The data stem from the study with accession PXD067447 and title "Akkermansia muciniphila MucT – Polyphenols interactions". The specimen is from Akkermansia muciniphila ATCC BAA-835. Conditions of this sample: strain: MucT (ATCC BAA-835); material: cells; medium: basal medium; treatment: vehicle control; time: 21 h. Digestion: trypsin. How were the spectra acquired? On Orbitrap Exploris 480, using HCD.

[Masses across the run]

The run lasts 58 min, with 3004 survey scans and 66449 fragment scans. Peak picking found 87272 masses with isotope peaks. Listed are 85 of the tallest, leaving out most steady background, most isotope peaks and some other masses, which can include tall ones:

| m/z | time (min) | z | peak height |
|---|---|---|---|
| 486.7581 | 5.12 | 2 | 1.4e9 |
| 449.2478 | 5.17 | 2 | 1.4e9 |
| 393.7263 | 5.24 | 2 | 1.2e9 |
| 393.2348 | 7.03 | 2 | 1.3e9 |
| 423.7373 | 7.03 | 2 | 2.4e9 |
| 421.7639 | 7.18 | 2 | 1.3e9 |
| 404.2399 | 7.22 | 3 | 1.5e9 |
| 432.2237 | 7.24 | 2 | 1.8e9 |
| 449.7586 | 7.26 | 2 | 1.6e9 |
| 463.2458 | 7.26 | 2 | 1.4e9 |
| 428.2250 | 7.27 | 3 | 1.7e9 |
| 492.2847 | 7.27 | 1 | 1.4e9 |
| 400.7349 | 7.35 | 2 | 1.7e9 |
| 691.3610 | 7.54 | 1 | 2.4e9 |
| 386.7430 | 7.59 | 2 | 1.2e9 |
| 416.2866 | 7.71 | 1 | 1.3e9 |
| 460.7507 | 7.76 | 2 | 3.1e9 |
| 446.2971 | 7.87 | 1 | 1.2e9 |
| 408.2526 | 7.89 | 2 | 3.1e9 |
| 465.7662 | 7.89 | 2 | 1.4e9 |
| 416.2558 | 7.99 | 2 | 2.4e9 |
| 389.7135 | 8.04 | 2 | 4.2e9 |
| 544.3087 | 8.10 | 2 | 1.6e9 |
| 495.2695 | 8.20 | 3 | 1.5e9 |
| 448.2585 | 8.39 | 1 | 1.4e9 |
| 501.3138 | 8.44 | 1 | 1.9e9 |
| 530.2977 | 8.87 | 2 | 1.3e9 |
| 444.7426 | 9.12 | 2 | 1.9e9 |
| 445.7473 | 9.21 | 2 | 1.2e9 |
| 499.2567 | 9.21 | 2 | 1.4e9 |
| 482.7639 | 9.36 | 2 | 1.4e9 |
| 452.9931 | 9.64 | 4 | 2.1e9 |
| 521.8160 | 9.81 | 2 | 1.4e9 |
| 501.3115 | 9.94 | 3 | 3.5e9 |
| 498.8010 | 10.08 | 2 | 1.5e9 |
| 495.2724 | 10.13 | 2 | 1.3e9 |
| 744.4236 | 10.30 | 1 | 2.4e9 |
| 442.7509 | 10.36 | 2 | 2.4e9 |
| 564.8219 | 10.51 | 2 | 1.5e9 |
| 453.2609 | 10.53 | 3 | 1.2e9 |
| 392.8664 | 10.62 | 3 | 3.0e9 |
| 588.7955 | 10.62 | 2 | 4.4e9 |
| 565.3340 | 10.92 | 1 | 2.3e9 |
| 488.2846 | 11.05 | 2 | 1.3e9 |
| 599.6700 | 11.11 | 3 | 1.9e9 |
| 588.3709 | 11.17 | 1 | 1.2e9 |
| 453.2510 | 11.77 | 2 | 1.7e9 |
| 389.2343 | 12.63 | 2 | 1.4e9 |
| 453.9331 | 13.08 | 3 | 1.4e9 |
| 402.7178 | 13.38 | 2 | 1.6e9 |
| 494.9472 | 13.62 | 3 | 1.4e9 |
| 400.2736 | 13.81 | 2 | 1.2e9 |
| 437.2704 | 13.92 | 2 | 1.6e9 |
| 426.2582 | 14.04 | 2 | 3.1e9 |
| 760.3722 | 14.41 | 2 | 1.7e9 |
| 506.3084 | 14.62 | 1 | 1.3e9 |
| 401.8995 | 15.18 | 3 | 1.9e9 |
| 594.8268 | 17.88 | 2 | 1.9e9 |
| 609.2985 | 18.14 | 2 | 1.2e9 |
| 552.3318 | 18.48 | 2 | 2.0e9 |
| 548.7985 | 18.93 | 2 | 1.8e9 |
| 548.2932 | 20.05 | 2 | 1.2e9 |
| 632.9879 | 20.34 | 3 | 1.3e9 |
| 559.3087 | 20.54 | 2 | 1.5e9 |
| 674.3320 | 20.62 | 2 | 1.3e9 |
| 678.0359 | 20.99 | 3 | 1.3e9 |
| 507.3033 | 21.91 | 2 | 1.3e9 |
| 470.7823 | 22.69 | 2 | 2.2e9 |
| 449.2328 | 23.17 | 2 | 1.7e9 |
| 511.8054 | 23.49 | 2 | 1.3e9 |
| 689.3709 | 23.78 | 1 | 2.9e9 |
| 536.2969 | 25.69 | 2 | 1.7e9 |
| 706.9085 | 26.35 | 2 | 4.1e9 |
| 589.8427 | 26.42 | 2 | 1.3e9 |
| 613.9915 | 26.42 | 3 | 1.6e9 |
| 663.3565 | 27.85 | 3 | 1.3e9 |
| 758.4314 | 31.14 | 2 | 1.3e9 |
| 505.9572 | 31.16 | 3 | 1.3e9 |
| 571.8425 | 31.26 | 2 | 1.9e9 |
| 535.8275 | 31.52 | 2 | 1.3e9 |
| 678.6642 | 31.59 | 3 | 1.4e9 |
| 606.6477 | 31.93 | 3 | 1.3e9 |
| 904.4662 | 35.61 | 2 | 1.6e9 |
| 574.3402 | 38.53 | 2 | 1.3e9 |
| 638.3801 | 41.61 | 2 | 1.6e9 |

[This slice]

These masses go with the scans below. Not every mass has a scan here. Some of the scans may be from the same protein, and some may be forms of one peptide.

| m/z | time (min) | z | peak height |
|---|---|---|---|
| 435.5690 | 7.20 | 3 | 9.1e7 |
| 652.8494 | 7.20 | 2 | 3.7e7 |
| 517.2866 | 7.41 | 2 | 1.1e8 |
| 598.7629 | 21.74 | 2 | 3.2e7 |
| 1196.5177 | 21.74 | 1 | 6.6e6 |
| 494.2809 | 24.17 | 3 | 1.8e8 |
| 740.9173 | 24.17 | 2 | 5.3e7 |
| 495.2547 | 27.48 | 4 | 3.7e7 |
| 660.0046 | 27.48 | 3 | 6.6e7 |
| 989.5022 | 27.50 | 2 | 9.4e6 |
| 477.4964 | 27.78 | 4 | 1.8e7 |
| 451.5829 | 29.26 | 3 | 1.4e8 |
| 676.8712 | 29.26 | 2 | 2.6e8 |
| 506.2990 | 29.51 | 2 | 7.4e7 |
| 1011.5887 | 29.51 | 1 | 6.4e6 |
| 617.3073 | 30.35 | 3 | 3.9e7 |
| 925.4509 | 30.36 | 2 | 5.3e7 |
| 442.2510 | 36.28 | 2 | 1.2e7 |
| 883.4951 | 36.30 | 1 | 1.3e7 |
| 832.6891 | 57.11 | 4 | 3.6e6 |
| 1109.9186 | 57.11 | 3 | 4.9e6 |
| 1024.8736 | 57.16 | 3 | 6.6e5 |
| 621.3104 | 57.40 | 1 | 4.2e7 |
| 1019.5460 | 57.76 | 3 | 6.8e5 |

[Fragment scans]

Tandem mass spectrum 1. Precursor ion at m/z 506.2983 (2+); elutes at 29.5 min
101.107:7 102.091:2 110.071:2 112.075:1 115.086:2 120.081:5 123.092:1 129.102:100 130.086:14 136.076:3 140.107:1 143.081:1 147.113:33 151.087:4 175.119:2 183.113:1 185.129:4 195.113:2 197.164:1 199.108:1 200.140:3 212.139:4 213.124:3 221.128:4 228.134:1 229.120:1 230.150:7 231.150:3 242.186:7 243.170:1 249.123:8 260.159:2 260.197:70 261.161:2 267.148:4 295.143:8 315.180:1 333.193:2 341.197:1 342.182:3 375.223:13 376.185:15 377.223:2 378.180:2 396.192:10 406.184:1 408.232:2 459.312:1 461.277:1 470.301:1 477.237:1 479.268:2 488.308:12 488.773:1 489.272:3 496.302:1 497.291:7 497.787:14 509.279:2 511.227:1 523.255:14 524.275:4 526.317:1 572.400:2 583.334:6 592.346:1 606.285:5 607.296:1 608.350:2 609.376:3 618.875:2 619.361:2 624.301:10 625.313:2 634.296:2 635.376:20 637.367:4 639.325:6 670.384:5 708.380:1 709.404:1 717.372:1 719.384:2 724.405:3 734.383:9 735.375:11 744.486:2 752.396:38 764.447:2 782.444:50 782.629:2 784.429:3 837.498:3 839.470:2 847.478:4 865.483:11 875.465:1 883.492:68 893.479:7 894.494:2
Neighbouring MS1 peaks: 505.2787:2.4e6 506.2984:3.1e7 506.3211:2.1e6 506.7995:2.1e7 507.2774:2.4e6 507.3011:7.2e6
Explained peaks: [(147.113, "y1"), (260.197, "y2"), (375.223, "y3"), (488.308, "y4"), (635.376, "y5"), (782.444, "y6"), (883.492, "y7"), (230.150, "b2"), (637.367, "b5"), (752.396, "b6"), (865.483, "b7"), (129.102, "y1-H2O"), (130.086, "y1-NH3"), (242.186, "y2-H2O"), (243.170, "y2-NH3"), (470.301, "y4-H2O"), (212.139, "b2-H2O"), (213.124, "b2-NH3"), (619.361, "b5-H2O"), (734.383, "b6-H2O"), (735.375, "b6-NH3"), (847.478, "b7-H2O"), (101.107, "a1"), (609.376, "a5"), (724.405, "a6"), (497.291, "precursor-H2O^2+"), (497.787, "precursor-NH3^2+"), (221.128, "internal-TF-CO"), (229.120, "internal-LD"), (249.123, "internal-TF"), (261.161, "internal-FL"), (267.148, "internal-FF-CO"), (295.143, "internal-FF"), (376.185, "internal-FLD"), (378.180, "internal-TFF-H2O"), (396.192, "internal-TFF"), (489.272, "internal-FLDL"), (509.279, "internal-TFFL"), (523.255, "internal-FFLD"), (120.081, "imm F")]
Peptide candidates:
1. KTFFLDLK - secure
From: PUR-alpha/beta/gamma DNA/RNA-binding (Amuc_2038, B2UP77)

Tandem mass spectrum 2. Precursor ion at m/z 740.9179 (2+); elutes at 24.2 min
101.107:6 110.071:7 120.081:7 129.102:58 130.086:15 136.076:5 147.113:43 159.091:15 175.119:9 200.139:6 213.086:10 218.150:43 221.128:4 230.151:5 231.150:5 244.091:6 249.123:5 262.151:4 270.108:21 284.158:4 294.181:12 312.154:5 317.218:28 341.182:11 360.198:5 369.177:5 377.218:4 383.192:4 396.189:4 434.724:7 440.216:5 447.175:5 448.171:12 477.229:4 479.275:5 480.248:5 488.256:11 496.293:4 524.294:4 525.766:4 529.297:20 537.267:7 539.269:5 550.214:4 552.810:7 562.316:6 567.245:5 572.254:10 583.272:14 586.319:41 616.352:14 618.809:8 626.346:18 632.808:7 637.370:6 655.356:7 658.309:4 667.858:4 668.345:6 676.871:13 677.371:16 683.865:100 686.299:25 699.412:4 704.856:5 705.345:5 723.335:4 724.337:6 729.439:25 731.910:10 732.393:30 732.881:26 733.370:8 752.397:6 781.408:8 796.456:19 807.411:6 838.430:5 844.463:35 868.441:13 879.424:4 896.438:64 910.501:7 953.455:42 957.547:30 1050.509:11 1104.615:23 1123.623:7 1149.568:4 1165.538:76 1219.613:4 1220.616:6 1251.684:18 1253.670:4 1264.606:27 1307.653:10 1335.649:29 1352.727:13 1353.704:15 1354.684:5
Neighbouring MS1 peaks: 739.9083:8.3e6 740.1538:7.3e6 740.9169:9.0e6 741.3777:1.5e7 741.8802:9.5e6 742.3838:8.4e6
Compared with scan 1, the neutral mass is about 469.24 Da heavier. Recurring here: that scan's b2, b5 and b6. Shifted by that mass: that scan's y1 to 616.352 (y5 here), y2 to 729.439 (y6 here), y3 to 844.463 (y7 here), y4 to 957.547 (y8 here), y5 to 1104.615 (y9 here).
Explained peaks: [(175.119, "y1"), (360.198, "y3"), (488.256, "y4"), (616.352, "y5"), (729.439, "y6"), (844.463, "y7"), (957.547, "y8"), (479.275, "y8^2+"), (1104.615, "y9"), (552.810, "y9^2+"), (1251.684, "y10"), (626.346, "y10^2+"), (1352.727, "y11"), (676.871, "y11^2+"), (230.151, "b2"), (377.218, "b3"), (637.370, "b5"), (752.397, "b6"), (667.858, "y11-H2O^2+"), (101.107, "a1"), (731.910, "precursor-H2O^2+"), (396.189, "internal-TFF"), (120.081, "imm F"), (677.371, "y11^2+ isotope")]
Peptide candidates:
1. KTFFLDLKQNAR - secure
From: PUR-alpha/beta/gamma DNA/RNA-binding (Amuc_2038, B2UP77)
Probable co-eluting peptide: DGWGRNPLGPDVAK (2+), giving y1 147.113, y2 218.150, y3 317.218, y5 529.297, b5 572.254, y6 586.319, b6 686.299, y8 796.456, b8 896.438, y9 910.501, b9 953.455, b10 1050.509, y11 1123.623, b11 1165.538, b12 1264.606, b13 1335.649

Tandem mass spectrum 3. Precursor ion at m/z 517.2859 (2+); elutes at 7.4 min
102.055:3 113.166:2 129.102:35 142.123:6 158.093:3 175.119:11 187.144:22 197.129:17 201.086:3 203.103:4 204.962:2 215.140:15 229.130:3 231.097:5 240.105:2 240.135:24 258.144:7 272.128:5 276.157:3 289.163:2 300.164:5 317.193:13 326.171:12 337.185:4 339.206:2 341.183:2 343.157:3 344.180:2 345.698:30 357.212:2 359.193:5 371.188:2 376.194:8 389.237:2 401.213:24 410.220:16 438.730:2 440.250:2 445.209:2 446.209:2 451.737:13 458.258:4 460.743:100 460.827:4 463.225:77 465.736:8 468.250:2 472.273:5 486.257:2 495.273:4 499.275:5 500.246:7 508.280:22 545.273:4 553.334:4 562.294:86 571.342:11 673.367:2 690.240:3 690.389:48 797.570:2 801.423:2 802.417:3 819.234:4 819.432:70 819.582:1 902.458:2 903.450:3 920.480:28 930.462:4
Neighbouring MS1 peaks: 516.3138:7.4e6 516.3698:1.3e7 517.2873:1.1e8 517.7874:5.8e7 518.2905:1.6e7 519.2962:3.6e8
Explained peaks: [(175.119, "y1"), (289.163, "y2"), (376.194, "y3"), (463.225, "y4"), (562.294, "y5"), (690.389, "y6"), (345.698, "y6^2+"), (819.432, "y7"), (410.220, "y7^2+"), (920.480, "y8"), (460.743, "y8^2+"), (215.140, "b2"), (344.180, "b3"), (472.273, "b4"), (571.342, "b5"), (158.093, "y1-NH3"), (545.273, "y5-NH3"), (673.367, "y6-NH3"), (337.185, "y6-NH3^2+"), (801.423, "y7-H2O"), (401.213, "y7-H2O^2+"), (903.450, "y8-NH3"), (451.737, "y8-H2O^2+"), (197.129, "b2-H2O"), (326.171, "b3-H2O"), (553.334, "b5-H2O"), (187.144, "a2"), (508.280, "precursor-H2O^2+"), (203.103, "internal-TE-CO"), (231.097, "internal-TE"), (240.135, "internal-EK-H2O"), (258.144, "internal-EK"), (341.183, "internal-TEK-H2O"), (357.212, "internal-EKV"), (359.193, "internal-TEK"), (458.258, "internal-TEKV"), (102.055, "imm E")]
Peptide candidates:
1. ITEKVSSNR - secure
From: PUR-alpha/beta/gamma DNA/RNA-binding (Amuc_2038, B2UP77)

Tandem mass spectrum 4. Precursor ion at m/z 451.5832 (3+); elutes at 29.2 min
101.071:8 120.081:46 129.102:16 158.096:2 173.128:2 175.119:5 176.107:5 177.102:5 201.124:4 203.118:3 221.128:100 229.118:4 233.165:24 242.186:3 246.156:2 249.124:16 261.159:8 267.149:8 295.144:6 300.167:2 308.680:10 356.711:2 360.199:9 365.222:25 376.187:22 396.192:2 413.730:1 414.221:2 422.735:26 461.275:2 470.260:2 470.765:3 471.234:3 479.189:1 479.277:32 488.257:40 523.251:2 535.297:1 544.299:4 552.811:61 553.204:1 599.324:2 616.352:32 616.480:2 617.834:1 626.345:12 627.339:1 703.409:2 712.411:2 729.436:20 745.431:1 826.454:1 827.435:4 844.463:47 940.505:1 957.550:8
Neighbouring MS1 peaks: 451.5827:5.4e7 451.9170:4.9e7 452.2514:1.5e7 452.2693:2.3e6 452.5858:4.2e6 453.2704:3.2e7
Against scan 2, the neutral mass is about 128.09 Da lighter. The peaks in common include that scan's y4, y5, y6, y7, y8, y8^2+, y9^2+ and y10^2+. Shifted by that mass: that scan's b3 to 249.124 (b2 here).
Explained peaks: [(175.119, "y1"), (246.156, "y2"), (360.199, "y3"), (488.257, "y4"), (616.352, "y5"), (308.680, "y5^2+"), (729.436, "y6"), (365.222, "y6^2+"), (844.463, "y7"), (422.735, "y7^2+"), (957.550, "y8"), (479.277, "y8^2+"), (552.811, "y9^2+"), (626.345, "y10^2+"), (249.124, "b2"), (396.192, "b3"), (471.234, "y4-NH3"), (599.324, "y5-NH3"), (300.167, "y5-NH3^2+"), (712.411, "y6-NH3"), (356.711, "y6-NH3^2+"), (826.454, "y7-H2O"), (827.435, "y7-NH3"), (413.730, "y7-H2O^2+"), (414.221, "y7-NH3^2+"), (470.765, "y8-NH3^2+"), (544.299, "y9-NH3^2+"), (617.834, "y10-NH3^2+"), (221.128, "a2"), (201.124, "internal-LD-CO"), (229.118, "internal-LD"), (233.165, "internal-FL-CO"), (242.186, "internal-LK"), (261.159, "internal-FL"), (267.149, "internal-FF-CO"), (295.144, "internal-FF"), (376.187, "internal-FLD"), (523.251, "internal-FFLD"), (101.071, "imm Q"), (120.081, "imm F")]
Peptide candidates:
1. TFFLDLKQNAR - secure
From: PUR-alpha/beta/gamma DNA/RNA-binding (Amuc_2038, B2UP77)

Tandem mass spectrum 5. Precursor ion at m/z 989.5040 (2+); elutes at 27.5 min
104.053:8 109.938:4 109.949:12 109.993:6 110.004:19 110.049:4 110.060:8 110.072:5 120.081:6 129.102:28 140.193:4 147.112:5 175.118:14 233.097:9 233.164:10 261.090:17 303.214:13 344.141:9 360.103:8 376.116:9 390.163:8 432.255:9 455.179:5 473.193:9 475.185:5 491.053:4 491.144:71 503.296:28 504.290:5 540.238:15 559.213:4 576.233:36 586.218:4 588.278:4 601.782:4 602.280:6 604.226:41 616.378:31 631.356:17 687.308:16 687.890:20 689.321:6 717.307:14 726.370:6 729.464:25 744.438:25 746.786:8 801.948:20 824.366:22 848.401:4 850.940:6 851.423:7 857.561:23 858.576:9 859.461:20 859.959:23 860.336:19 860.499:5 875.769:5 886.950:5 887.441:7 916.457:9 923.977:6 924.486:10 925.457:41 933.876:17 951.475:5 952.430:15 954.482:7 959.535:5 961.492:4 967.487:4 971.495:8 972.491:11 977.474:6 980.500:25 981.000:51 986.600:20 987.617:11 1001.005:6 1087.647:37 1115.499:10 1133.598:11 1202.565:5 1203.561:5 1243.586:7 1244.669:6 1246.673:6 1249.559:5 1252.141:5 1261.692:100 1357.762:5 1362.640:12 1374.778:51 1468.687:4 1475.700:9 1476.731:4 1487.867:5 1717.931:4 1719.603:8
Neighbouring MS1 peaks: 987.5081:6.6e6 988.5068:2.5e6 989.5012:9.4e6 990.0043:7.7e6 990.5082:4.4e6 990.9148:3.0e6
Explained peaks: [(147.112, "y1"), (303.214, "y2"), (432.255, "y3"), (503.296, "y4"), (616.378, "y5"), (729.464, "y6"), (857.561, "y7"), (986.600, "y8"), (1087.647, "y9"), (1261.692, "y10"), (631.356, "y10^2+"), (1374.778, "y11"), (687.890, "y11^2+"), (1487.867, "y12"), (744.438, "y12^2+"), (801.948, "y13^2+"), (1717.931, "y14"), (859.461, "y14^2+"), (923.977, "y15^2+"), (261.090, "b2"), (376.116, "b3"), (491.144, "b4"), (604.226, "b5"), (717.307, "b6"), (1249.559, "b10"), (1362.640, "b11"), (1475.700, "b12"), (916.457, "b15^2+"), (129.102, "y1-H2O"), (1244.669, "y10-NH3"), (1357.762, "y11-NH3"), (850.940, "y14-NH3^2+"), (586.218, "b5-H2O"), (233.097, "a2"), (576.233, "a5"), (689.321, "a6"), (980.500, "precursor-H2O^2+"), (981.000, "precursor-NH3^2+"), (360.103, "internal-EDD"), (104.053, "imm M"), (859.959, "y14^2+ isotope"), (924.486, "y15^2+ isotope")]
Peptide candidates:
1. MEDDIIC(+71.04)TEKIIAERK - probable
From: PUR-alpha/beta/gamma DNA/RNA-binding (Amuc_2038, B2UP77)

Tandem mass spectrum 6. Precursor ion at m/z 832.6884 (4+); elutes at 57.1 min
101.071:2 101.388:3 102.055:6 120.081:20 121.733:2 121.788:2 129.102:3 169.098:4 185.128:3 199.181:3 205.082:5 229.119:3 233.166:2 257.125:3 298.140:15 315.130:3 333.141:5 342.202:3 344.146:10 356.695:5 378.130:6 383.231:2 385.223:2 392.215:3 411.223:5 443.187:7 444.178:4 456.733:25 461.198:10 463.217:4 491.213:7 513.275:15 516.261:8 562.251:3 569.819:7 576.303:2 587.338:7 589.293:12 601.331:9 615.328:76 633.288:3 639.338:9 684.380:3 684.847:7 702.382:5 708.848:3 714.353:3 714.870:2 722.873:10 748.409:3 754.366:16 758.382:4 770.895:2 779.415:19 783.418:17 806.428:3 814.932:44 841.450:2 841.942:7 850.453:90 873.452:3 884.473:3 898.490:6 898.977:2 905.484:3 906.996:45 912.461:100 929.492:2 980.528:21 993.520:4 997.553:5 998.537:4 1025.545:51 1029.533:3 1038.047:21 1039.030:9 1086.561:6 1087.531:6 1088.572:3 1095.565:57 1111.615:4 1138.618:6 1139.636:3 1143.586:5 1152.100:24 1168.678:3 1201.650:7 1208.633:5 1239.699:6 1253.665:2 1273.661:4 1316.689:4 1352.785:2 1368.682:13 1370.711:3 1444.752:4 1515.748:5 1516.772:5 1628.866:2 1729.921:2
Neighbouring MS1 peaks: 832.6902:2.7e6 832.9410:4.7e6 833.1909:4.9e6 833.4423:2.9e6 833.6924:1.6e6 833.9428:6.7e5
Explained peaks: [(205.082, "y2"), (333.141, "y3"), (461.198, "y4"), (589.293, "y5"), (702.382, "y6"), (1088.572, "y9"), (1201.650, "y10"), (601.331, "y10^2+"), (1316.689, "y11"), (1444.752, "y12"), (722.873, "y12^2+"), (779.415, "y13^2+"), (906.996, "y16^2+"), (980.528, "y17^2+"), (1038.047, "y18^2+"), (1095.565, "y19^2+"), (1152.100, "y20^2+"), (1208.633, "y21^2+"), (385.223, "b3"), (516.261, "b4"), (615.328, "b5"), (356.695, "b6^2+"), (783.418, "b7"), (392.215, "b7^2+"), (912.461, "b8"), (456.733, "b8^2+"), (1025.545, "b9"), (513.275, "b9^2+"), (1138.618, "b10"), (569.819, "b10^2+"), (1253.665, "b11"), (1368.682, "b12"), (684.847, "b12^2+"), (1515.748, "b13"), (758.382, "b13^2+"), (1628.866, "b14"), (814.932, "b14^2+"), (850.453, "b15^2+"), (315.130, "y3-H2O"), (443.187, "y4-H2O"), (444.178, "y4-NH3"), (684.380, "y6-H2O"), (714.353, "y12-NH3^2+"), (770.895, "y13-NH3^2+"), (806.428, "y14-NH3^2+"), (898.490, "y16-NH3^2+"), (1029.533, "y18-NH3^2+"), (1086.561, "y19-H2O^2+"), (1143.586, "y20-NH3^2+"), (841.450, "b15-H2O^2+"), (841.942, "b15-NH3^2+"), (587.338, "a5"), (884.473, "a8"), (997.553, "a9"), (169.098, "internal-PA"), (185.128, "internal-IA"), (229.119, "internal-LD"), (257.125, "internal-QQ"), (298.140, "internal-PAE"), (342.202, "internal-ILD"), (344.146, "internal-LDD"), (378.130, "internal-DDF"), (411.223, "internal-PAEI"), (491.213, "internal-LDDF"), (639.338, "internal-PAEILD"), (101.071, "imm Q"), (102.055, "imm E"), (120.081, "imm F")]
Peptide candidates:
1. DRIMVPAEILDDFIAALQDIRETLKQQGE - secure
From: PUR-alpha/beta/gamma DNA/RNA-binding (Amuc_2038, B2UP77)

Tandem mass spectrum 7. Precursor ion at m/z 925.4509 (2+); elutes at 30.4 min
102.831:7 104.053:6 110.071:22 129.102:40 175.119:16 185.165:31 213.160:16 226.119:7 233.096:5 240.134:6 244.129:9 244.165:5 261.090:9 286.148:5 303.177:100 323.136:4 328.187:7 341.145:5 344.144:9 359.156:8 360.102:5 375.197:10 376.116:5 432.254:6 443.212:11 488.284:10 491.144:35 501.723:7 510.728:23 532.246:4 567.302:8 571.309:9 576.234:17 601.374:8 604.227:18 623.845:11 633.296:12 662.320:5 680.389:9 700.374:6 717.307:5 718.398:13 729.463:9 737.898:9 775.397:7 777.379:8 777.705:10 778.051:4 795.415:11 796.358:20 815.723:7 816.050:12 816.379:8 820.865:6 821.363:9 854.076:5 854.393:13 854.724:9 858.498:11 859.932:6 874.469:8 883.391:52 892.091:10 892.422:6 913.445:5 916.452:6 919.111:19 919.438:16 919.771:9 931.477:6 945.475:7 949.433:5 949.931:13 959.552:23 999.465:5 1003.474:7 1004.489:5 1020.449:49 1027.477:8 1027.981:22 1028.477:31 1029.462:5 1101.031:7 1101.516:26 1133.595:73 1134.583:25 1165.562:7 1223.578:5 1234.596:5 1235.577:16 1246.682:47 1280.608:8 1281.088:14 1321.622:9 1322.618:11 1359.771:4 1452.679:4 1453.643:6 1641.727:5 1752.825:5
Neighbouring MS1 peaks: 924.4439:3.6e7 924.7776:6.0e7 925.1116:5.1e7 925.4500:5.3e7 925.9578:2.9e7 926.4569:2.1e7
Against scan 5, the neutral mass is about 128.11 Da lighter. Shared peaks include that scan's b2, b3, b4, b5 and b6. Moved by the same mass: that scan's y4 to 375.197 (y3 here), y5 to 488.284 (y4 here), y7 to 729.463 (y6 here), y8 to 858.498 (y7 here), y9 to 959.552 (y8 here).
Explained peaks: [(175.119, "y1"), (375.197, "y3"), (488.284, "y4"), (601.374, "y5"), (729.463, "y6"), (858.498, "y7"), (959.552, "y8"), (1133.595, "y9"), (567.302, "y9^2+"), (1246.682, "y10"), (623.845, "y10^2+"), (1359.771, "y11"), (680.389, "y11^2+"), (737.898, "y12^2+"), (795.415, "y13^2+"), (859.932, "y14^2+"), (261.090, "b2"), (376.116, "b3"), (491.144, "b4"), (604.227, "b5"), (717.307, "b6"), (286.148, "y2-H2O"), (233.096, "a2"), (576.234, "a5"), (916.452, "precursor-H2O^2+"), (344.144, "internal-DDI"), (360.102, "internal-EDD"), (104.053, "imm M")]
Peptide candidates:
1. MEDDIIC(+71.04)TEKIIAER - probable
From: PUR-alpha/beta/gamma DNA/RNA-binding (Amuc_2038, B2UP77)

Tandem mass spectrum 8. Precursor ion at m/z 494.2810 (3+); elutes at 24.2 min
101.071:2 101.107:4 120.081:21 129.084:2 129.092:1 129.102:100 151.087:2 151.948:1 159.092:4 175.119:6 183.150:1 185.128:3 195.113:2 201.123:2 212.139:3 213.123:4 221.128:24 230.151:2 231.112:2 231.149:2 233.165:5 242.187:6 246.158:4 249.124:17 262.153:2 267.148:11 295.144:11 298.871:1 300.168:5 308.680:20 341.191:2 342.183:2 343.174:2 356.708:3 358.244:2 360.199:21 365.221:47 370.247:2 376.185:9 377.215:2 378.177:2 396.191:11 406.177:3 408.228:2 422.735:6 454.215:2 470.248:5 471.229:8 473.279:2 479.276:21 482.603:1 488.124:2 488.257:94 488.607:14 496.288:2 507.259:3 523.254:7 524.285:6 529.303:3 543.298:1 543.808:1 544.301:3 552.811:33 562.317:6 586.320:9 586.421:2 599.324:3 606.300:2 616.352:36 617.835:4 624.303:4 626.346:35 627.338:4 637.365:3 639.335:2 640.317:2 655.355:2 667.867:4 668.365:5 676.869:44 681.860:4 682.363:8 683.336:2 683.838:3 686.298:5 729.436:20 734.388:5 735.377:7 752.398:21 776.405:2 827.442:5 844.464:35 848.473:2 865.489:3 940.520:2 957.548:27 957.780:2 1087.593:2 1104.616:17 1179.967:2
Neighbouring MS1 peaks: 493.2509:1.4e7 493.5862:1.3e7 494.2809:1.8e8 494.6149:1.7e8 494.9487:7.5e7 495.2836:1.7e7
The same neutral mass as scan 2, in a different charge state and at about the same time. Recurring here: that scan's y6, y7, y8, y8^2+, y9, y9^2+, y10^2+ and y11^2+.
Explained peaks: [(175.119, "y1"), (246.158, "y2"), (360.199, "y3"), (488.257, "y4"), (616.352, "y5"), (308.680, "y5^2+"), (729.436, "y6"), (365.221, "y6^2+"), (844.464, "y7"), (422.735, "y7^2+"), (957.548, "y8"), (479.276, "y8^2+"), (1104.616, "y9"), (552.811, "y9^2+"), (626.346, "y10^2+"), (676.869, "y11^2+"), (230.151, "b2"), (377.215, "b3"), (524.285, "b4"), (637.365, "b5"), (752.398, "b6"), (865.489, "b7"), (343.174, "y3-NH3"), (470.248, "y4-H2O"), (471.229, "y4-NH3"), (599.324, "y5-NH3"), (300.168, "y5-NH3^2+"), (356.708, "y6-NH3^2+"), (827.442, "y7-NH3"), (940.520, "y8-NH3"), (1087.593, "y9-NH3"), (543.808, "y9-H2O^2+"), (544.301, "y9-NH3^2+"), (617.835, "y10-NH3^2+"), (667.867, "y11-H2O^2+"), (212.139, "b2-H2O"), (213.123, "b2-NH3"), (507.259, "b4-NH3"), (734.388, "b6-H2O"), (735.377, "b6-NH3"), (101.107, "a1"), (496.288, "a4"), (488.607, "precursor-NH3^3+"), (221.128, "internal-TF-CO"), (231.112, "internal-TF-H2O"), (242.187, "internal-LK"), (249.124, "internal-TF"), (267.148, "internal-FF-CO"), (295.144, "internal-FF"), (370.247, "internal-LKQ"), (376.185, "internal-FLD"), (396.191, "internal-TFF"), (408.228, "internal-FFL"), (523.254, "internal-FFLD"), (101.071, "imm Q"), (120.081, "imm F"), (668.365, "y11-H2O^2+ isotope")]
Peptide candidates:
1. KTFFLDLKQNAR - secure
From: PUR-alpha/beta/gamma DNA/RNA-binding (Amuc_2038, B2UP77)

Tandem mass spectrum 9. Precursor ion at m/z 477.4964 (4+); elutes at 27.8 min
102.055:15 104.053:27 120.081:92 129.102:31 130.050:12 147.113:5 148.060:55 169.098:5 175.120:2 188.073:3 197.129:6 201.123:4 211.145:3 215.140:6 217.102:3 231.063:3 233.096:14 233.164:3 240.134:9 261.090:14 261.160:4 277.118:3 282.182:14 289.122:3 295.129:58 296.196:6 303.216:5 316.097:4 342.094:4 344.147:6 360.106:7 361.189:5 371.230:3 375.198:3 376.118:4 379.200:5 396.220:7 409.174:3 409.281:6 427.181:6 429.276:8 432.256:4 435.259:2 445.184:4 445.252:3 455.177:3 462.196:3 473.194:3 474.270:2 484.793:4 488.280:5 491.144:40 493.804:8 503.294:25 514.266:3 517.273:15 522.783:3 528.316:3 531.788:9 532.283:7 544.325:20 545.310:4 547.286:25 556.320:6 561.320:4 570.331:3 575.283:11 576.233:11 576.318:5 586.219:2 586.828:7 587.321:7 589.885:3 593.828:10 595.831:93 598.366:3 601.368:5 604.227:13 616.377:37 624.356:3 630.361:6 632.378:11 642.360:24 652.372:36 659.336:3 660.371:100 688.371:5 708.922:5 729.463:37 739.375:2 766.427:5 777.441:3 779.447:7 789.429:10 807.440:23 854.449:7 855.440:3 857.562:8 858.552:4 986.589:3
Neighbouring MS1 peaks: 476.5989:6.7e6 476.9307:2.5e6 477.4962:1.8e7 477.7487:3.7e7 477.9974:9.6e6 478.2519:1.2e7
Compared with scan 5, the neutral mass is about 71.04 Da lighter. Shared peaks include that scan's y1, y2, y3, y4, y5, y6, y7 and y8. Moved by the same mass, divided by the ion's charge: scan 5's y10^2+ to 595.831, y11^2+ to 652.372, y12^2+ to 708.922, y13^2+ to 766.427.
Explained peaks: [(147.113, "y1"), (303.216, "y2"), (432.256, "y3"), (503.294, "y4"), (616.377, "y5"), (729.463, "y6"), (857.562, "y7"), (429.276, "y7^2+"), (986.589, "y8"), (493.804, "y8^2+"), (544.325, "y9^2+"), (595.831, "y10^2+"), (652.372, "y11^2+"), (708.922, "y12^2+"), (766.427, "y13^2+"), (261.090, "b2"), (376.118, "b3"), (491.144, "b4"), (604.227, "b5"), (129.102, "y1-H2O"), (598.366, "y5-H2O"), (484.793, "y8-H2O^2+"), (586.828, "y10-H2O^2+"), (587.321, "y10-NH3^2+"), (586.219, "b5-H2O"), (233.096, "a2"), (576.233, "a5"), (342.094, "internal-EDD-H2O"), (344.147, "internal-DDI"), (360.106, "internal-EDD"), (371.230, "internal-EKI"), (102.055, "imm E"), (104.053, "imm M")]
Peptide candidates:
1. MEDDIICTEKIIAERK - secure
From: PUR-alpha/beta/gamma DNA/RNA-binding (Amuc_2038, B2UP77)
Probable co-eluting peptide: KSYPALFE (2+), giving y1 148.060, y2 295.129, b3 379.200, b5 547.286, b6 660.371, b7 807.440

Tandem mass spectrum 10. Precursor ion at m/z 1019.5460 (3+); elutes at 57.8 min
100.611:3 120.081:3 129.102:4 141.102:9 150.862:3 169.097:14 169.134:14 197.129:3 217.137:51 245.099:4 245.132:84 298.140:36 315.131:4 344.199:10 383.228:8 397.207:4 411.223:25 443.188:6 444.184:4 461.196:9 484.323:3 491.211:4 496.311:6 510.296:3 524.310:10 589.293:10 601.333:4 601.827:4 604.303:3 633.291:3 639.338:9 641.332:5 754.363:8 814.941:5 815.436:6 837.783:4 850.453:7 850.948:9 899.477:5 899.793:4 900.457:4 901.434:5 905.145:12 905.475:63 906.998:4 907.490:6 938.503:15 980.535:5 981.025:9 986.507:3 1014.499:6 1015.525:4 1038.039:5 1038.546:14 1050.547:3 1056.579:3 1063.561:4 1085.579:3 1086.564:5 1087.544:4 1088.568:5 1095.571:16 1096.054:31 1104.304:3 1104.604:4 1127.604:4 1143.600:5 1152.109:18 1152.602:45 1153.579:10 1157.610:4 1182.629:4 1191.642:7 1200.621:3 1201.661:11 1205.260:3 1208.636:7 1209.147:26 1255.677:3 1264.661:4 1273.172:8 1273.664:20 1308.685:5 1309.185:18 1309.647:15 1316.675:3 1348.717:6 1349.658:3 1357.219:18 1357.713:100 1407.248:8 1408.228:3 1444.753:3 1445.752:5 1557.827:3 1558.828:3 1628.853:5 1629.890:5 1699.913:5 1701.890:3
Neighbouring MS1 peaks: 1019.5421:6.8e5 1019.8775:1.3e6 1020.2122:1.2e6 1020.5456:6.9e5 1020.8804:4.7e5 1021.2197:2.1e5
Against scan 6, this peptide measures about 271.11 Da lighter. Shared peaks include that scan's y11, y12, y16^2+, y17^2+, y18^2+, y19^2+, y20^2+ and y21^2+.
Explained peaks: [(461.196, "y4"), (589.293, "y5"), (1088.568, "y9"), (1201.661, "y10"), (601.333, "y10^2+"), (1316.675, "y11"), (1444.753, "y12"), (1557.827, "y13"), (1628.853, "y14"), (814.941, "y14^2+"), (1699.913, "y15"), (850.453, "y15^2+"), (906.998, "y16^2+"), (980.535, "y17^2+"), (1038.039, "y18^2+"), (1095.571, "y19^2+"), (1152.109, "y20^2+"), (1208.636, "y21^2+"), (1273.172, "y22^2+"), (1308.685, "y23^2+"), (1357.219, "y24^2+"), (905.145, "y24^3+"), (245.132, "b2"), (344.199, "b3"), (641.332, "b6"), (1357.713, "b12"), (1127.604, "b20^2+"), (315.131, "y3-H2O"), (443.188, "y4-H2O"), (1086.564, "y19-H2O^2+"), (1143.600, "y20-NH3^2+"), (1264.661, "y22-NH3^2+"), (1348.717, "y24-NH3^2+"), (217.137, "a2"), (141.102, "internal-PA-CO"), (169.097, "internal-PA"), (169.134, "internal-VP-CO"), (197.129, "internal-VP"), (298.140, "internal-PAE"), (397.207, "internal-VPAE"), (411.223, "internal-PAEI"), (524.310, "internal-PAEIL"), (639.338, "internal-PAEILD"), (120.081, "imm F"), (815.436, "y14^2+ isotope"), (850.948, "y15^2+ isotope"), (1152.602, "y20^2+ isotope"), (1273.664, "y22^2+ isotope"), (1558.828, "y13 isotope")]
Peptide candidates:
1. IMVPAEILDDFIAALQDIRETLKQQGE - probable
From: PUR-alpha/beta/gamma DNA/RNA-binding (Amuc_2038, B2UP77)

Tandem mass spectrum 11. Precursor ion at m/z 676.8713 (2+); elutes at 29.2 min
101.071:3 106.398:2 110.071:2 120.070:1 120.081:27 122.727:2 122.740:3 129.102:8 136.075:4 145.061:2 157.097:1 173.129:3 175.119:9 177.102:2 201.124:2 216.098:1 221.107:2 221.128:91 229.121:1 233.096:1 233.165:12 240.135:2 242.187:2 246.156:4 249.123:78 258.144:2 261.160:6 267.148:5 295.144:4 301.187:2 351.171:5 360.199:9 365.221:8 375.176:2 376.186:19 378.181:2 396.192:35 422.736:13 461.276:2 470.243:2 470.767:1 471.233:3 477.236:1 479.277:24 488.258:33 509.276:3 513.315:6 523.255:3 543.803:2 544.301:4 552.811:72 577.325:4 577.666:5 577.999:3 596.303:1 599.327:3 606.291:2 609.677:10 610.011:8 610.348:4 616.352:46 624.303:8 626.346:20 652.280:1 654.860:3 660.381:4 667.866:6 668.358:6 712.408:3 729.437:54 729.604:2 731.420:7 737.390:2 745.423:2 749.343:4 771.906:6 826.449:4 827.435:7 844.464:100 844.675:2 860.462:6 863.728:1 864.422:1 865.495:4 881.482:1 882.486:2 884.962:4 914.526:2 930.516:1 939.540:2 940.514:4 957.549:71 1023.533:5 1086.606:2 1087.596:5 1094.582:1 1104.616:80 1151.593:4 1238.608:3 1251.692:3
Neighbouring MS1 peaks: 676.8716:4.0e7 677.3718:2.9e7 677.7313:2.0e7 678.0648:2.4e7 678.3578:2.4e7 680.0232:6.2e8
The same neutral mass as scan 4, in a different charge state and at about the same time. Recurring here: scan 4's y6, y6^2+, y7, y7^2+, y8, y8^2+, y9^2+ and y10^2+.
Explained peaks: [(175.119, "y1"), (246.156, "y2"), (360.199, "y3"), (488.258, "y4"), (616.352, "y5"), (729.437, "y6"), (365.221, "y6^2+"), (844.464, "y7"), (422.736, "y7^2+"), (957.549, "y8"), (479.277, "y8^2+"), (1104.616, "y9"), (552.811, "y9^2+"), (1251.692, "y10"), (626.346, "y10^2+"), (249.123, "b2"), (396.192, "b3"), (509.276, "b4"), (624.303, "b5"), (737.390, "b6"), (471.233, "y4-NH3"), (599.327, "y5-NH3"), (712.408, "y6-NH3"), (826.449, "y7-H2O"), (827.435, "y7-NH3"), (939.540, "y8-H2O"), (940.514, "y8-NH3"), (470.767, "y8-NH3^2+"), (1086.606, "y9-H2O"), (1087.596, "y9-NH3"), (543.803, "y9-H2O^2+"), (544.301, "y9-NH3^2+"), (378.181, "b3-H2O"), (606.291, "b5-H2O"), (221.128, "a2"), (667.866, "precursor-H2O^2+"), (668.358, "precursor-NH3^2+"), (233.165, "internal-FL-CO"), (242.187, "internal-LK"), (261.160, "internal-FL"), (267.148, "internal-FF-CO"), (295.144, "internal-FF"), (376.186, "internal-FLD"), (523.255, "internal-FFLD"), (101.071, "imm Q"), (120.081, "imm F")]
Peptide candidates:
1. TFFLDLKQNAR - secure
From: PUR-alpha/beta/gamma DNA/RNA-binding (Amuc_2038, B2UP77)
Probable co-eluting peptide: ISGAYEAFPIGAR (2+), giving b2 201.124, b3 258.144, y5 513.315, y6 660.381, y7 731.420, y8 860.462, y9 1023.533

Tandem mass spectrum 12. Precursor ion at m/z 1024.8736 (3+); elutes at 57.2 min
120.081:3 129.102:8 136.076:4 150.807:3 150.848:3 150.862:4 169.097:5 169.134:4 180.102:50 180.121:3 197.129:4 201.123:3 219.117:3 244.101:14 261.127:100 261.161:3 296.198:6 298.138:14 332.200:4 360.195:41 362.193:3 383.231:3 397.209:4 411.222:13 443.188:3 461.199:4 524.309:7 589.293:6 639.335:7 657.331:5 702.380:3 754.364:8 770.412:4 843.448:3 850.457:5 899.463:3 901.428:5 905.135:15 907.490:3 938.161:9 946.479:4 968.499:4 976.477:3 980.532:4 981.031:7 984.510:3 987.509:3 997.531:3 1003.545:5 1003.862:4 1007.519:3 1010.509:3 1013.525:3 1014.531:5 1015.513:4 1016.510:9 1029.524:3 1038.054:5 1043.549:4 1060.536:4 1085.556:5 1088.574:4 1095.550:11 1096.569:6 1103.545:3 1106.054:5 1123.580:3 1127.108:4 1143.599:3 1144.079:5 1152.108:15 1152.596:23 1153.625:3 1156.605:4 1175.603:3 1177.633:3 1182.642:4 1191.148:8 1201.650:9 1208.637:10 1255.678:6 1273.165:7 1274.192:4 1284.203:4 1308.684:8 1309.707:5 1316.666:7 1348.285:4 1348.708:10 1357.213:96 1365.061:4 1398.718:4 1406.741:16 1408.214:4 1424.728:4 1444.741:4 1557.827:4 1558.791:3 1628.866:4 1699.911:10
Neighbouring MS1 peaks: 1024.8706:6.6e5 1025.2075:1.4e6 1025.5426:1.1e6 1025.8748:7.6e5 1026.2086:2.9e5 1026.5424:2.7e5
Compared with scan 10, this peptide measures about 15.98 Da heavier. Shared peaks include that scan's y17^2+, y18^2+, y19^2+, y20^2+, y21^2+, y22^2+, y23^2+ and y24^2+. Moved by the same mass: that scan's b6 to 657.331.
Explained peaks: [(461.199, "y4"), (589.293, "y5"), (702.380, "y6"), (1088.574, "y9"), (1201.650, "y10"), (1316.666, "y11"), (1557.827, "y13"), (1699.911, "y15"), (850.457, "y15^2+"), (980.532, "y17^2+"), (1038.054, "y18^2+"), (1095.550, "y19^2+"), (1152.108, "y20^2+"), (1208.637, "y21^2+"), (1273.165, "y22^2+"), (1308.684, "y23^2+"), (1357.213, "y24^2+"), (1406.741, "y25^2+"), (938.161, "y25^3+"), (261.127, "b2"), (360.195, "b3"), (657.331, "b6"), (770.412, "b7"), (1444.741, "b13"), (1628.866, "b15"), (443.188, "y4-H2O"), (1029.524, "y18-NH3^2+"), (1143.599, "y20-NH3^2+"), (1348.708, "y24-NH3^2+"), (197.129, "b2-CH4SO"), (296.198, "b3-CH4SO"), (1309.707, "b12-CH4SO"), (332.200, "a3"), (1003.545, "precursor-CH4SO^3+"), (169.097, "internal-PA"), (261.161, "internal-FI"), (298.138, "internal-PAE"), (397.209, "internal-VPAE"), (411.222, "internal-PAEI"), (524.309, "internal-PAEIL"), (639.335, "internal-PAEILD"), (120.081, "imm F"), (981.031, "y17^2+ isotope")]
Peptide candidates:
1. IM(+15.99)VPAEILDDFIAALQDIRETLKQQGE - secure
From: PUR-alpha/beta/gamma DNA/RNA-binding (Amuc_2038, B2UP77)

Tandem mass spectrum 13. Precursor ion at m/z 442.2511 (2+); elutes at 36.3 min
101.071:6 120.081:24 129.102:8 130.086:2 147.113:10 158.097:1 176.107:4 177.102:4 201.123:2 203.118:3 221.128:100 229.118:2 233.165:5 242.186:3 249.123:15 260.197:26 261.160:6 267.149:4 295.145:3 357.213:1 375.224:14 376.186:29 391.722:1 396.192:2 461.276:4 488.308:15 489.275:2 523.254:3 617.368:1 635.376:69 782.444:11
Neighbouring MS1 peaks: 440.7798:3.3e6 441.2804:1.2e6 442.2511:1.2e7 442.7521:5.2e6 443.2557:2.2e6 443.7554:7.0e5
Relative to scan 1, the neutral mass is about 128.09 Da lighter. The peaks in common include scan 1's y1, y2, y3, y4, y5 and y6.
Explained peaks: [(147.113, "y1"), (260.197, "y2"), (375.224, "y3"), (488.308, "y4"), (635.376, "y5"), (782.444, "y6"), (391.722, "y6^2+"), (249.123, "b2"), (396.192, "b3"), (129.102, "y1-H2O"), (130.086, "y1-NH3"), (242.186, "y2-H2O"), (357.213, "y3-H2O"), (617.368, "y5-H2O"), (221.128, "a2"), (201.123, "internal-LD-CO"), (229.118, "internal-LD"), (233.165, "internal-FL-CO"), (261.160, "internal-FL"), (267.149, "internal-FF-CO"), (295.145, "internal-FF"), (376.186, "internal-FLD"), (523.254, "internal-FFLD"), (120.081, "imm F")]
Peptide candidates:
1. TFFLDLK - secure
From: PUR-alpha/beta/gamma DNA/RNA-binding (Amuc_2038, B2UP77)

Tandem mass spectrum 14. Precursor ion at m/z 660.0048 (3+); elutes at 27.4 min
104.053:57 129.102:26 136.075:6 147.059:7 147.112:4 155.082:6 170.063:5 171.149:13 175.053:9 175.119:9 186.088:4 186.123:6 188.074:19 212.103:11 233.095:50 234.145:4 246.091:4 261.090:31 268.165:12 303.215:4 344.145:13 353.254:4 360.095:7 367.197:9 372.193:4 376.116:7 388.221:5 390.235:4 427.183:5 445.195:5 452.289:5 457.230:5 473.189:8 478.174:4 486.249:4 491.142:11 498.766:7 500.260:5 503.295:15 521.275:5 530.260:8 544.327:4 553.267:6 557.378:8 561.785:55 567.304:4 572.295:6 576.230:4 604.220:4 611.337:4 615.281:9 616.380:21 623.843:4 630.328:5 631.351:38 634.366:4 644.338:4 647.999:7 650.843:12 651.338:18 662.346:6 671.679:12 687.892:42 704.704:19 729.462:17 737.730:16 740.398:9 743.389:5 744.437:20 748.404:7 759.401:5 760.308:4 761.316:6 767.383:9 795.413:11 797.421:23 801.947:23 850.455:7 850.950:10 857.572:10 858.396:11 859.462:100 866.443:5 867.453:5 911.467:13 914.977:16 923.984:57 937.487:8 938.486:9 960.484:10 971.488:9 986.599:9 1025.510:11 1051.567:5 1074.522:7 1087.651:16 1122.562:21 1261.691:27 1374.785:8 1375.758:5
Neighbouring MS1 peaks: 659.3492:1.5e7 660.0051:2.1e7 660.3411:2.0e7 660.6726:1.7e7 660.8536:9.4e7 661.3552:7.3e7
The same neutral mass as scan 5, in a different charge state and at about the same time. Recurring here: that scan's y10, y10^2+, y11, y11^2+, y12^2+, y13^2+, y14^2+ and y15^2+.
Explained peaks: [(147.112, "y1"), (303.215, "y2"), (503.295, "y4"), (616.380, "y5"), (729.462, "y6"), (986.599, "y8"), (1087.651, "y9"), (544.327, "y9^2+"), (1261.691, "y10"), (631.351, "y10^2+"), (1374.785, "y11"), (687.892, "y11^2+"), (744.437, "y12^2+"), (801.947, "y13^2+"), (859.462, "y14^2+"), (923.984, "y15^2+"), (261.090, "b2"), (376.116, "b3"), (491.142, "b4"), (604.220, "b5"), (129.102, "y1-H2O"), (850.455, "y14-H2O^2+"), (850.950, "y14-NH3^2+"), (914.977, "y15-H2O^2+"), (233.095, "a2"), (576.230, "a5"), (344.145, "internal-DDI"), (457.230, "internal-DDII"), (473.189, "internal-EDDI"), (104.053, "imm M")]
Peptide candidates:
1. MEDDIIC(+71.04)TEKIIAERK - probable
From: PUR-alpha/beta/gamma DNA/RNA-binding (Amuc_2038, B2UP77)

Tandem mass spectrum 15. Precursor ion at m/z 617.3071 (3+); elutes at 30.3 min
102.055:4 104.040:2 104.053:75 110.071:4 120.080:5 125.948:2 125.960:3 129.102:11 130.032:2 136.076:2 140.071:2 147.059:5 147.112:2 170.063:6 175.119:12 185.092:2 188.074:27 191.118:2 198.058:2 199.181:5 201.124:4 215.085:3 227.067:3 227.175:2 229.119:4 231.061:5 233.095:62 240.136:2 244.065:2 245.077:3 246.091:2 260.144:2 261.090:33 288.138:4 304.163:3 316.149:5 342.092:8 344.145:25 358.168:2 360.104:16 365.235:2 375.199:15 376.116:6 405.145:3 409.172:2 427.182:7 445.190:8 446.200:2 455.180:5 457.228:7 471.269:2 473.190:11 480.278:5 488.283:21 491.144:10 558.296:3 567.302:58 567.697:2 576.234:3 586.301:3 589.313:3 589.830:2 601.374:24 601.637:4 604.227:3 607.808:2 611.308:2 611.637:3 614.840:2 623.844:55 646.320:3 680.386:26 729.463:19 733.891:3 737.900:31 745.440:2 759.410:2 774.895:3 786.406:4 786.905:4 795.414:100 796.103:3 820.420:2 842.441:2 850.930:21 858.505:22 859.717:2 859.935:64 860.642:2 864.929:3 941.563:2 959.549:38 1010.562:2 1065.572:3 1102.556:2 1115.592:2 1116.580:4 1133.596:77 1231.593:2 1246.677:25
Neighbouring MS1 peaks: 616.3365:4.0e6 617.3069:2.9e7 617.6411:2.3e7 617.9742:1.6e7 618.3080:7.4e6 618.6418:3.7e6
Same neutral mass as scan 7, in a different charge state and at about the same time. The peaks in common include scan 7's y9, y9^2+, y10, y10^2+, y11^2+, y12^2+, y13^2+ and y14^2+.
Explained peaks: [(175.119, "y1"), (304.163, "y2"), (375.199, "y3"), (488.283, "y4"), (729.463, "y6"), (365.235, "y6^2+"), (858.505, "y7"), (959.549, "y8"), (480.278, "y8^2+"), (1133.596, "y9"), (567.302, "y9^2+"), (1246.677, "y10"), (623.844, "y10^2+"), (680.386, "y11^2+"), (737.900, "y12^2+"), (795.414, "y13^2+"), (859.935, "y14^2+"), (261.090, "b2"), (376.116, "b3"), (491.144, "b4"), (604.227, "b5"), (358.168, "y3-NH3"), (471.269, "y8-H2O^2+"), (1115.592, "y9-H2O"), (1116.580, "y9-NH3"), (558.296, "y9-H2O^2+"), (614.840, "y10-H2O^2+"), (786.406, "y13-H2O^2+"), (786.905, "y13-NH3^2+"), (850.930, "y14-H2O^2+"), (233.095, "a2"), (576.234, "a5"), (611.308, "precursor-H2O^3+"), (199.181, "internal-II-CO"), (201.124, "internal-DI-CO"), (227.067, "internal-ED-H2O"), (227.175, "internal-II"), (229.119, "internal-DI"), (231.061, "internal-DD"), (245.077, "internal-ED"), (260.144, "internal-IC(+71.04)-CO"), (288.138, "internal-IC(+71.04)"), (342.092, "internal-EDD-H2O"), (344.145, "internal-DDI"), (360.104, "internal-EDD"), (405.145, "internal-C(+71.04)TE"), (457.228, "internal-DDII"), (473.190, "internal-EDDI"), (102.055, "imm E"), (104.053, "imm M"), (611.637, "precursor-H2O^3+ isotope")]
Peptide candidates:
1. MEDDIIC(+71.04)TEKIIAER - probable
From: PUR-alpha/beta/gamma DNA/RNA-binding (Amuc_2038, B2UP77)

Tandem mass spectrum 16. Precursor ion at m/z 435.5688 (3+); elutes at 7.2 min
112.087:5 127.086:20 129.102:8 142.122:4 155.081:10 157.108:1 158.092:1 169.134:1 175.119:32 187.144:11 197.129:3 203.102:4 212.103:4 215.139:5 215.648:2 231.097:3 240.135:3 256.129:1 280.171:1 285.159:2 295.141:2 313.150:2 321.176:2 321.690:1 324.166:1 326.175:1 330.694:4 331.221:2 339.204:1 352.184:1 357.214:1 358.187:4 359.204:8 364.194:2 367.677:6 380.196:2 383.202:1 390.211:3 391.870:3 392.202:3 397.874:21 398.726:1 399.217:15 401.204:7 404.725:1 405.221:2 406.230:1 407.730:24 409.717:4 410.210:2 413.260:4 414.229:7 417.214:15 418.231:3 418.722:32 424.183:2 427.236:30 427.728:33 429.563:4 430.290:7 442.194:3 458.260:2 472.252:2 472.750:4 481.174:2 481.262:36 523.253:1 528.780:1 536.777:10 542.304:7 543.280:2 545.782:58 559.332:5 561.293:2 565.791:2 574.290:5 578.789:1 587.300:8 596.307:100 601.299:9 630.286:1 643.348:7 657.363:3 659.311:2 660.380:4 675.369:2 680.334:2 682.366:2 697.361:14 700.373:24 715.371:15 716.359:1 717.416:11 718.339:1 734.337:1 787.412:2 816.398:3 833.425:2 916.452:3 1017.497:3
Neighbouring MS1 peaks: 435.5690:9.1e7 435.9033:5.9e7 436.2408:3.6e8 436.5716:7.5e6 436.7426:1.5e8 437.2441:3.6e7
Relative to scan 3, this peptide measures about 271.13 Da heavier. The peaks in common include scan 3's b2 and y1. Shifted by that mass, divided by the ion's charge: that scan's y5 to 833.425 (y7 here), y6^2+ to 481.262 (y8^2+ here), y7^2+ to 545.782 (y9^2+ here), y8^2+ to 596.307 (y10^2+ here).
Explained peaks: [(175.119, "y1"), (324.166, "y5^2+"), (367.677, "y6^2+"), (833.425, "y7"), (417.214, "y7^2+"), (481.262, "y8^2+"), (545.782, "y9^2+"), (364.194, "y9^3+"), (596.307, "y10^2+"), (397.874, "y10^3+"), (215.139, "b2"), (565.791, "b10^2+"), (157.108, "y1-H2O"), (158.092, "y1-NH3"), (630.286, "y5-NH3"), (816.398, "y7-NH3"), (472.252, "y8-H2O^2+"), (472.750, "y8-NH3^2+"), (536.777, "y9-H2O^2+"), (587.300, "y10-H2O^2+"), (197.129, "b2-H2O"), (326.175, "b3-H2O"), (321.176, "b6-NH3^2+"), (187.144, "a2"), (429.563, "precursor-H2O^3+"), (203.102, "internal-TE-CO"), (231.097, "internal-TE"), (339.204, "internal-EKV-H2O"), (357.214, "internal-EKV"), (458.260, "internal-TEKV"), (112.087, "imm R-NH3")]
Peptide candidates:
1. ITEKVSSNRDR - secure
From: PUR-alpha/beta/gamma DNA/RNA-binding (Amuc_2038, B2UP77)
Probable co-eluting peptide: GPGTEVRR (2+), giving b2 155.081, b3 212.103, b4 313.150, y2 331.221, y3 430.290, b5 442.194, y4 559.332, y5 660.380, b7 697.361

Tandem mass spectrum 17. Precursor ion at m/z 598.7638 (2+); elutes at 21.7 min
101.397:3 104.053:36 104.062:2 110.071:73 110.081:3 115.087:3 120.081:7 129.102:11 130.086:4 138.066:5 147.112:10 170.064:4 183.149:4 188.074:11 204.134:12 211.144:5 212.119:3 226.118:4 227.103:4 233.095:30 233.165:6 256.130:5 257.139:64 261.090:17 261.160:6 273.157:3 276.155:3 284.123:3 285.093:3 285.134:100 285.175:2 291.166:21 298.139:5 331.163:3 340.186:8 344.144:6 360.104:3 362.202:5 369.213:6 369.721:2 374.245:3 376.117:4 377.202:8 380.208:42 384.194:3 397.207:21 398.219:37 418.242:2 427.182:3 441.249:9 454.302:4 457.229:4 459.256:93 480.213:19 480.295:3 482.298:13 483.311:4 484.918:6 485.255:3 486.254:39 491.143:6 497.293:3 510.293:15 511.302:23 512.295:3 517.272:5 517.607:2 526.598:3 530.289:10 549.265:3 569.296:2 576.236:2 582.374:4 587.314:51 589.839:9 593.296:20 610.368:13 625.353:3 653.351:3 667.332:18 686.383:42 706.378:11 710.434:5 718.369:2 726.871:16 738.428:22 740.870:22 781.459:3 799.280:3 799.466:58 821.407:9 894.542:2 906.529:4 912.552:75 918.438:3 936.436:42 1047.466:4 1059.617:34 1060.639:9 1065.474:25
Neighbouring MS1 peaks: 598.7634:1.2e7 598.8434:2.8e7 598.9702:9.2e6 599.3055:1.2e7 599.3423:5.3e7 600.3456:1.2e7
Relative to scan 9, the neutral mass is about 710.44 Da lighter. The peaks in common include that scan's b2, b3, b4 and y1.
Explained peaks: [(147.112, "y1"), (276.155, "y2"), (377.202, "y3"), (480.213, "y4"), (593.296, "y5"), (706.378, "y6"), (821.407, "y7"), (936.436, "y8"), (1065.474, "y9"), (261.090, "b2"), (376.117, "b3"), (491.143, "b4"), (129.102, "y1-H2O"), (130.086, "y1-NH3"), (1047.466, "y9-H2O"), (233.095, "a2"), (104.053, "imm M")]
Peptide candidates:
1. MEDDIICTEK - secure
From: PUR-alpha/beta/gamma DNA/RNA-binding (Amuc_2038, B2UP77)
Probable co-eluting peptide: HFILVGAPASGK (2+), giving y2 204.134, b2 285.134, y3 291.166, y4 362.202, b3 398.219, y5 459.256, b4 511.302, y6 530.289, y7 587.314, b5 610.368, y8 686.383, b7 738.428, y9 799.466, y10 912.552, y11 1059.617

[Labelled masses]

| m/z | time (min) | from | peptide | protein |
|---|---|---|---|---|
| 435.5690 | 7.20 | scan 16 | ITEKVSSNRDR | PUR-alpha/beta/gamma DNA/RNA-binding (B2UP77) |
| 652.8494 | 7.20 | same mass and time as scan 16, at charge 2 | ITEKVSSNRDR | PUR-alpha/beta/gamma DNA/RNA-binding (B2UP77) |
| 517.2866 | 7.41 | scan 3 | ITEKVSSNR | PUR-alpha/beta/gamma DNA/RNA-binding (B2UP77) |
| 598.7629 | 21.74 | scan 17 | MEDDIICTEK | PUR-alpha/beta/gamma DNA/RNA-binding (B2UP77) |
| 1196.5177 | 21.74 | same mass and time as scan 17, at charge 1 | MEDDIICTEK | PUR-alpha/beta/gamma DNA/RNA-binding (B2UP77) |
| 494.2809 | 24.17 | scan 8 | KTFFLDLKQNAR | PUR-alpha/beta/gamma DNA/RNA-binding (B2UP77) |
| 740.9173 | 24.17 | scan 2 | KTFFLDLKQNAR | PUR-alpha/beta/gamma DNA/RNA-binding (B2UP77) |
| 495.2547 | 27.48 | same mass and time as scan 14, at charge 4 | MEDDIIC(+71.04)TEKIIAERK | PUR-alpha/beta/gamma DNA/RNA-binding (B2UP77) |
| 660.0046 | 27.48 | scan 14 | MEDDIIC(+71.04)TEKIIAERK | PUR-alpha/beta/gamma DNA/RNA-binding (B2UP77) |
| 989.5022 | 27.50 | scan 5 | MEDDIIC(+71.04)TEKIIAERK | PUR-alpha/beta/gamma DNA/RNA-binding (B2UP77) |
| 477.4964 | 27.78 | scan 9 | MEDDIICTEKIIAERK | PUR-alpha/beta/gamma DNA/RNA-binding (B2UP77) |
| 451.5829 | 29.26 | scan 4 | TFFLDLKQNAR | PUR-alpha/beta/gamma DNA/RNA-binding (B2UP77) |
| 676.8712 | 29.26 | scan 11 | TFFLDLKQNAR | PUR-alpha/beta/gamma DNA/RNA-binding (B2UP77) |
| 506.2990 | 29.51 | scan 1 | KTFFLDLK | PUR-alpha/beta/gamma DNA/RNA-binding (B2UP77) |
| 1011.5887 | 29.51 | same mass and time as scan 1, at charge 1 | KTFFLDLK | PUR-alpha/beta/gamma DNA/RNA-binding (B2UP77) |
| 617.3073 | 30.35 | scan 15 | MEDDIIC(+71.04)TEKIIAER | PUR-alpha/beta/gamma DNA/RNA-binding (B2UP77) |
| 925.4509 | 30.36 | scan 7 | MEDDIIC(+71.04)TEKIIAER | PUR-alpha/beta/gamma DNA/RNA-binding (B2UP77) |
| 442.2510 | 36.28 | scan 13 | TFFLDLK | PUR-alpha/beta/gamma DNA/RNA-binding (B2UP77) |
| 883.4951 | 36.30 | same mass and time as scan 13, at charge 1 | TFFLDLK | PUR-alpha/beta/gamma DNA/RNA-binding (B2UP77) |
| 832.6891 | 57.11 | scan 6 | DRIMVPAEILDDFIAALQDIRETLKQQGE | PUR-alpha/beta/gamma DNA/RNA-binding (B2UP77) |
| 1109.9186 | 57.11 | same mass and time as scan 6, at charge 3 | DRIMVPAEILDDFIAALQDIRETLKQQGE | PUR-alpha/beta/gamma DNA/RNA-binding (B2UP77) |
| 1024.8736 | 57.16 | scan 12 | IM(+15.99)VPAEILDDFIAALQDIRETLKQQGE | PUR-alpha/beta/gamma DNA/RNA-binding (B2UP77) |
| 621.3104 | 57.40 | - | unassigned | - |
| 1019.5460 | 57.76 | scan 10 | IMVPAEILDDFIAALQDIRETLKQQGE | PUR-alpha/beta/gamma DNA/RNA-binding (B2UP77) |

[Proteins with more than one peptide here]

- Scans 1, 2, 3, 4, 5, 6, 7, 8, 9, 10, 11, 12, 13, 14, 15, 16 and 17: 11 peptides of PUR-alpha/beta/gamma DNA/RNA-binding (Amuc_2038, B2UP77). These scans cover residues 1-27 and 33-70 of its 70 residues.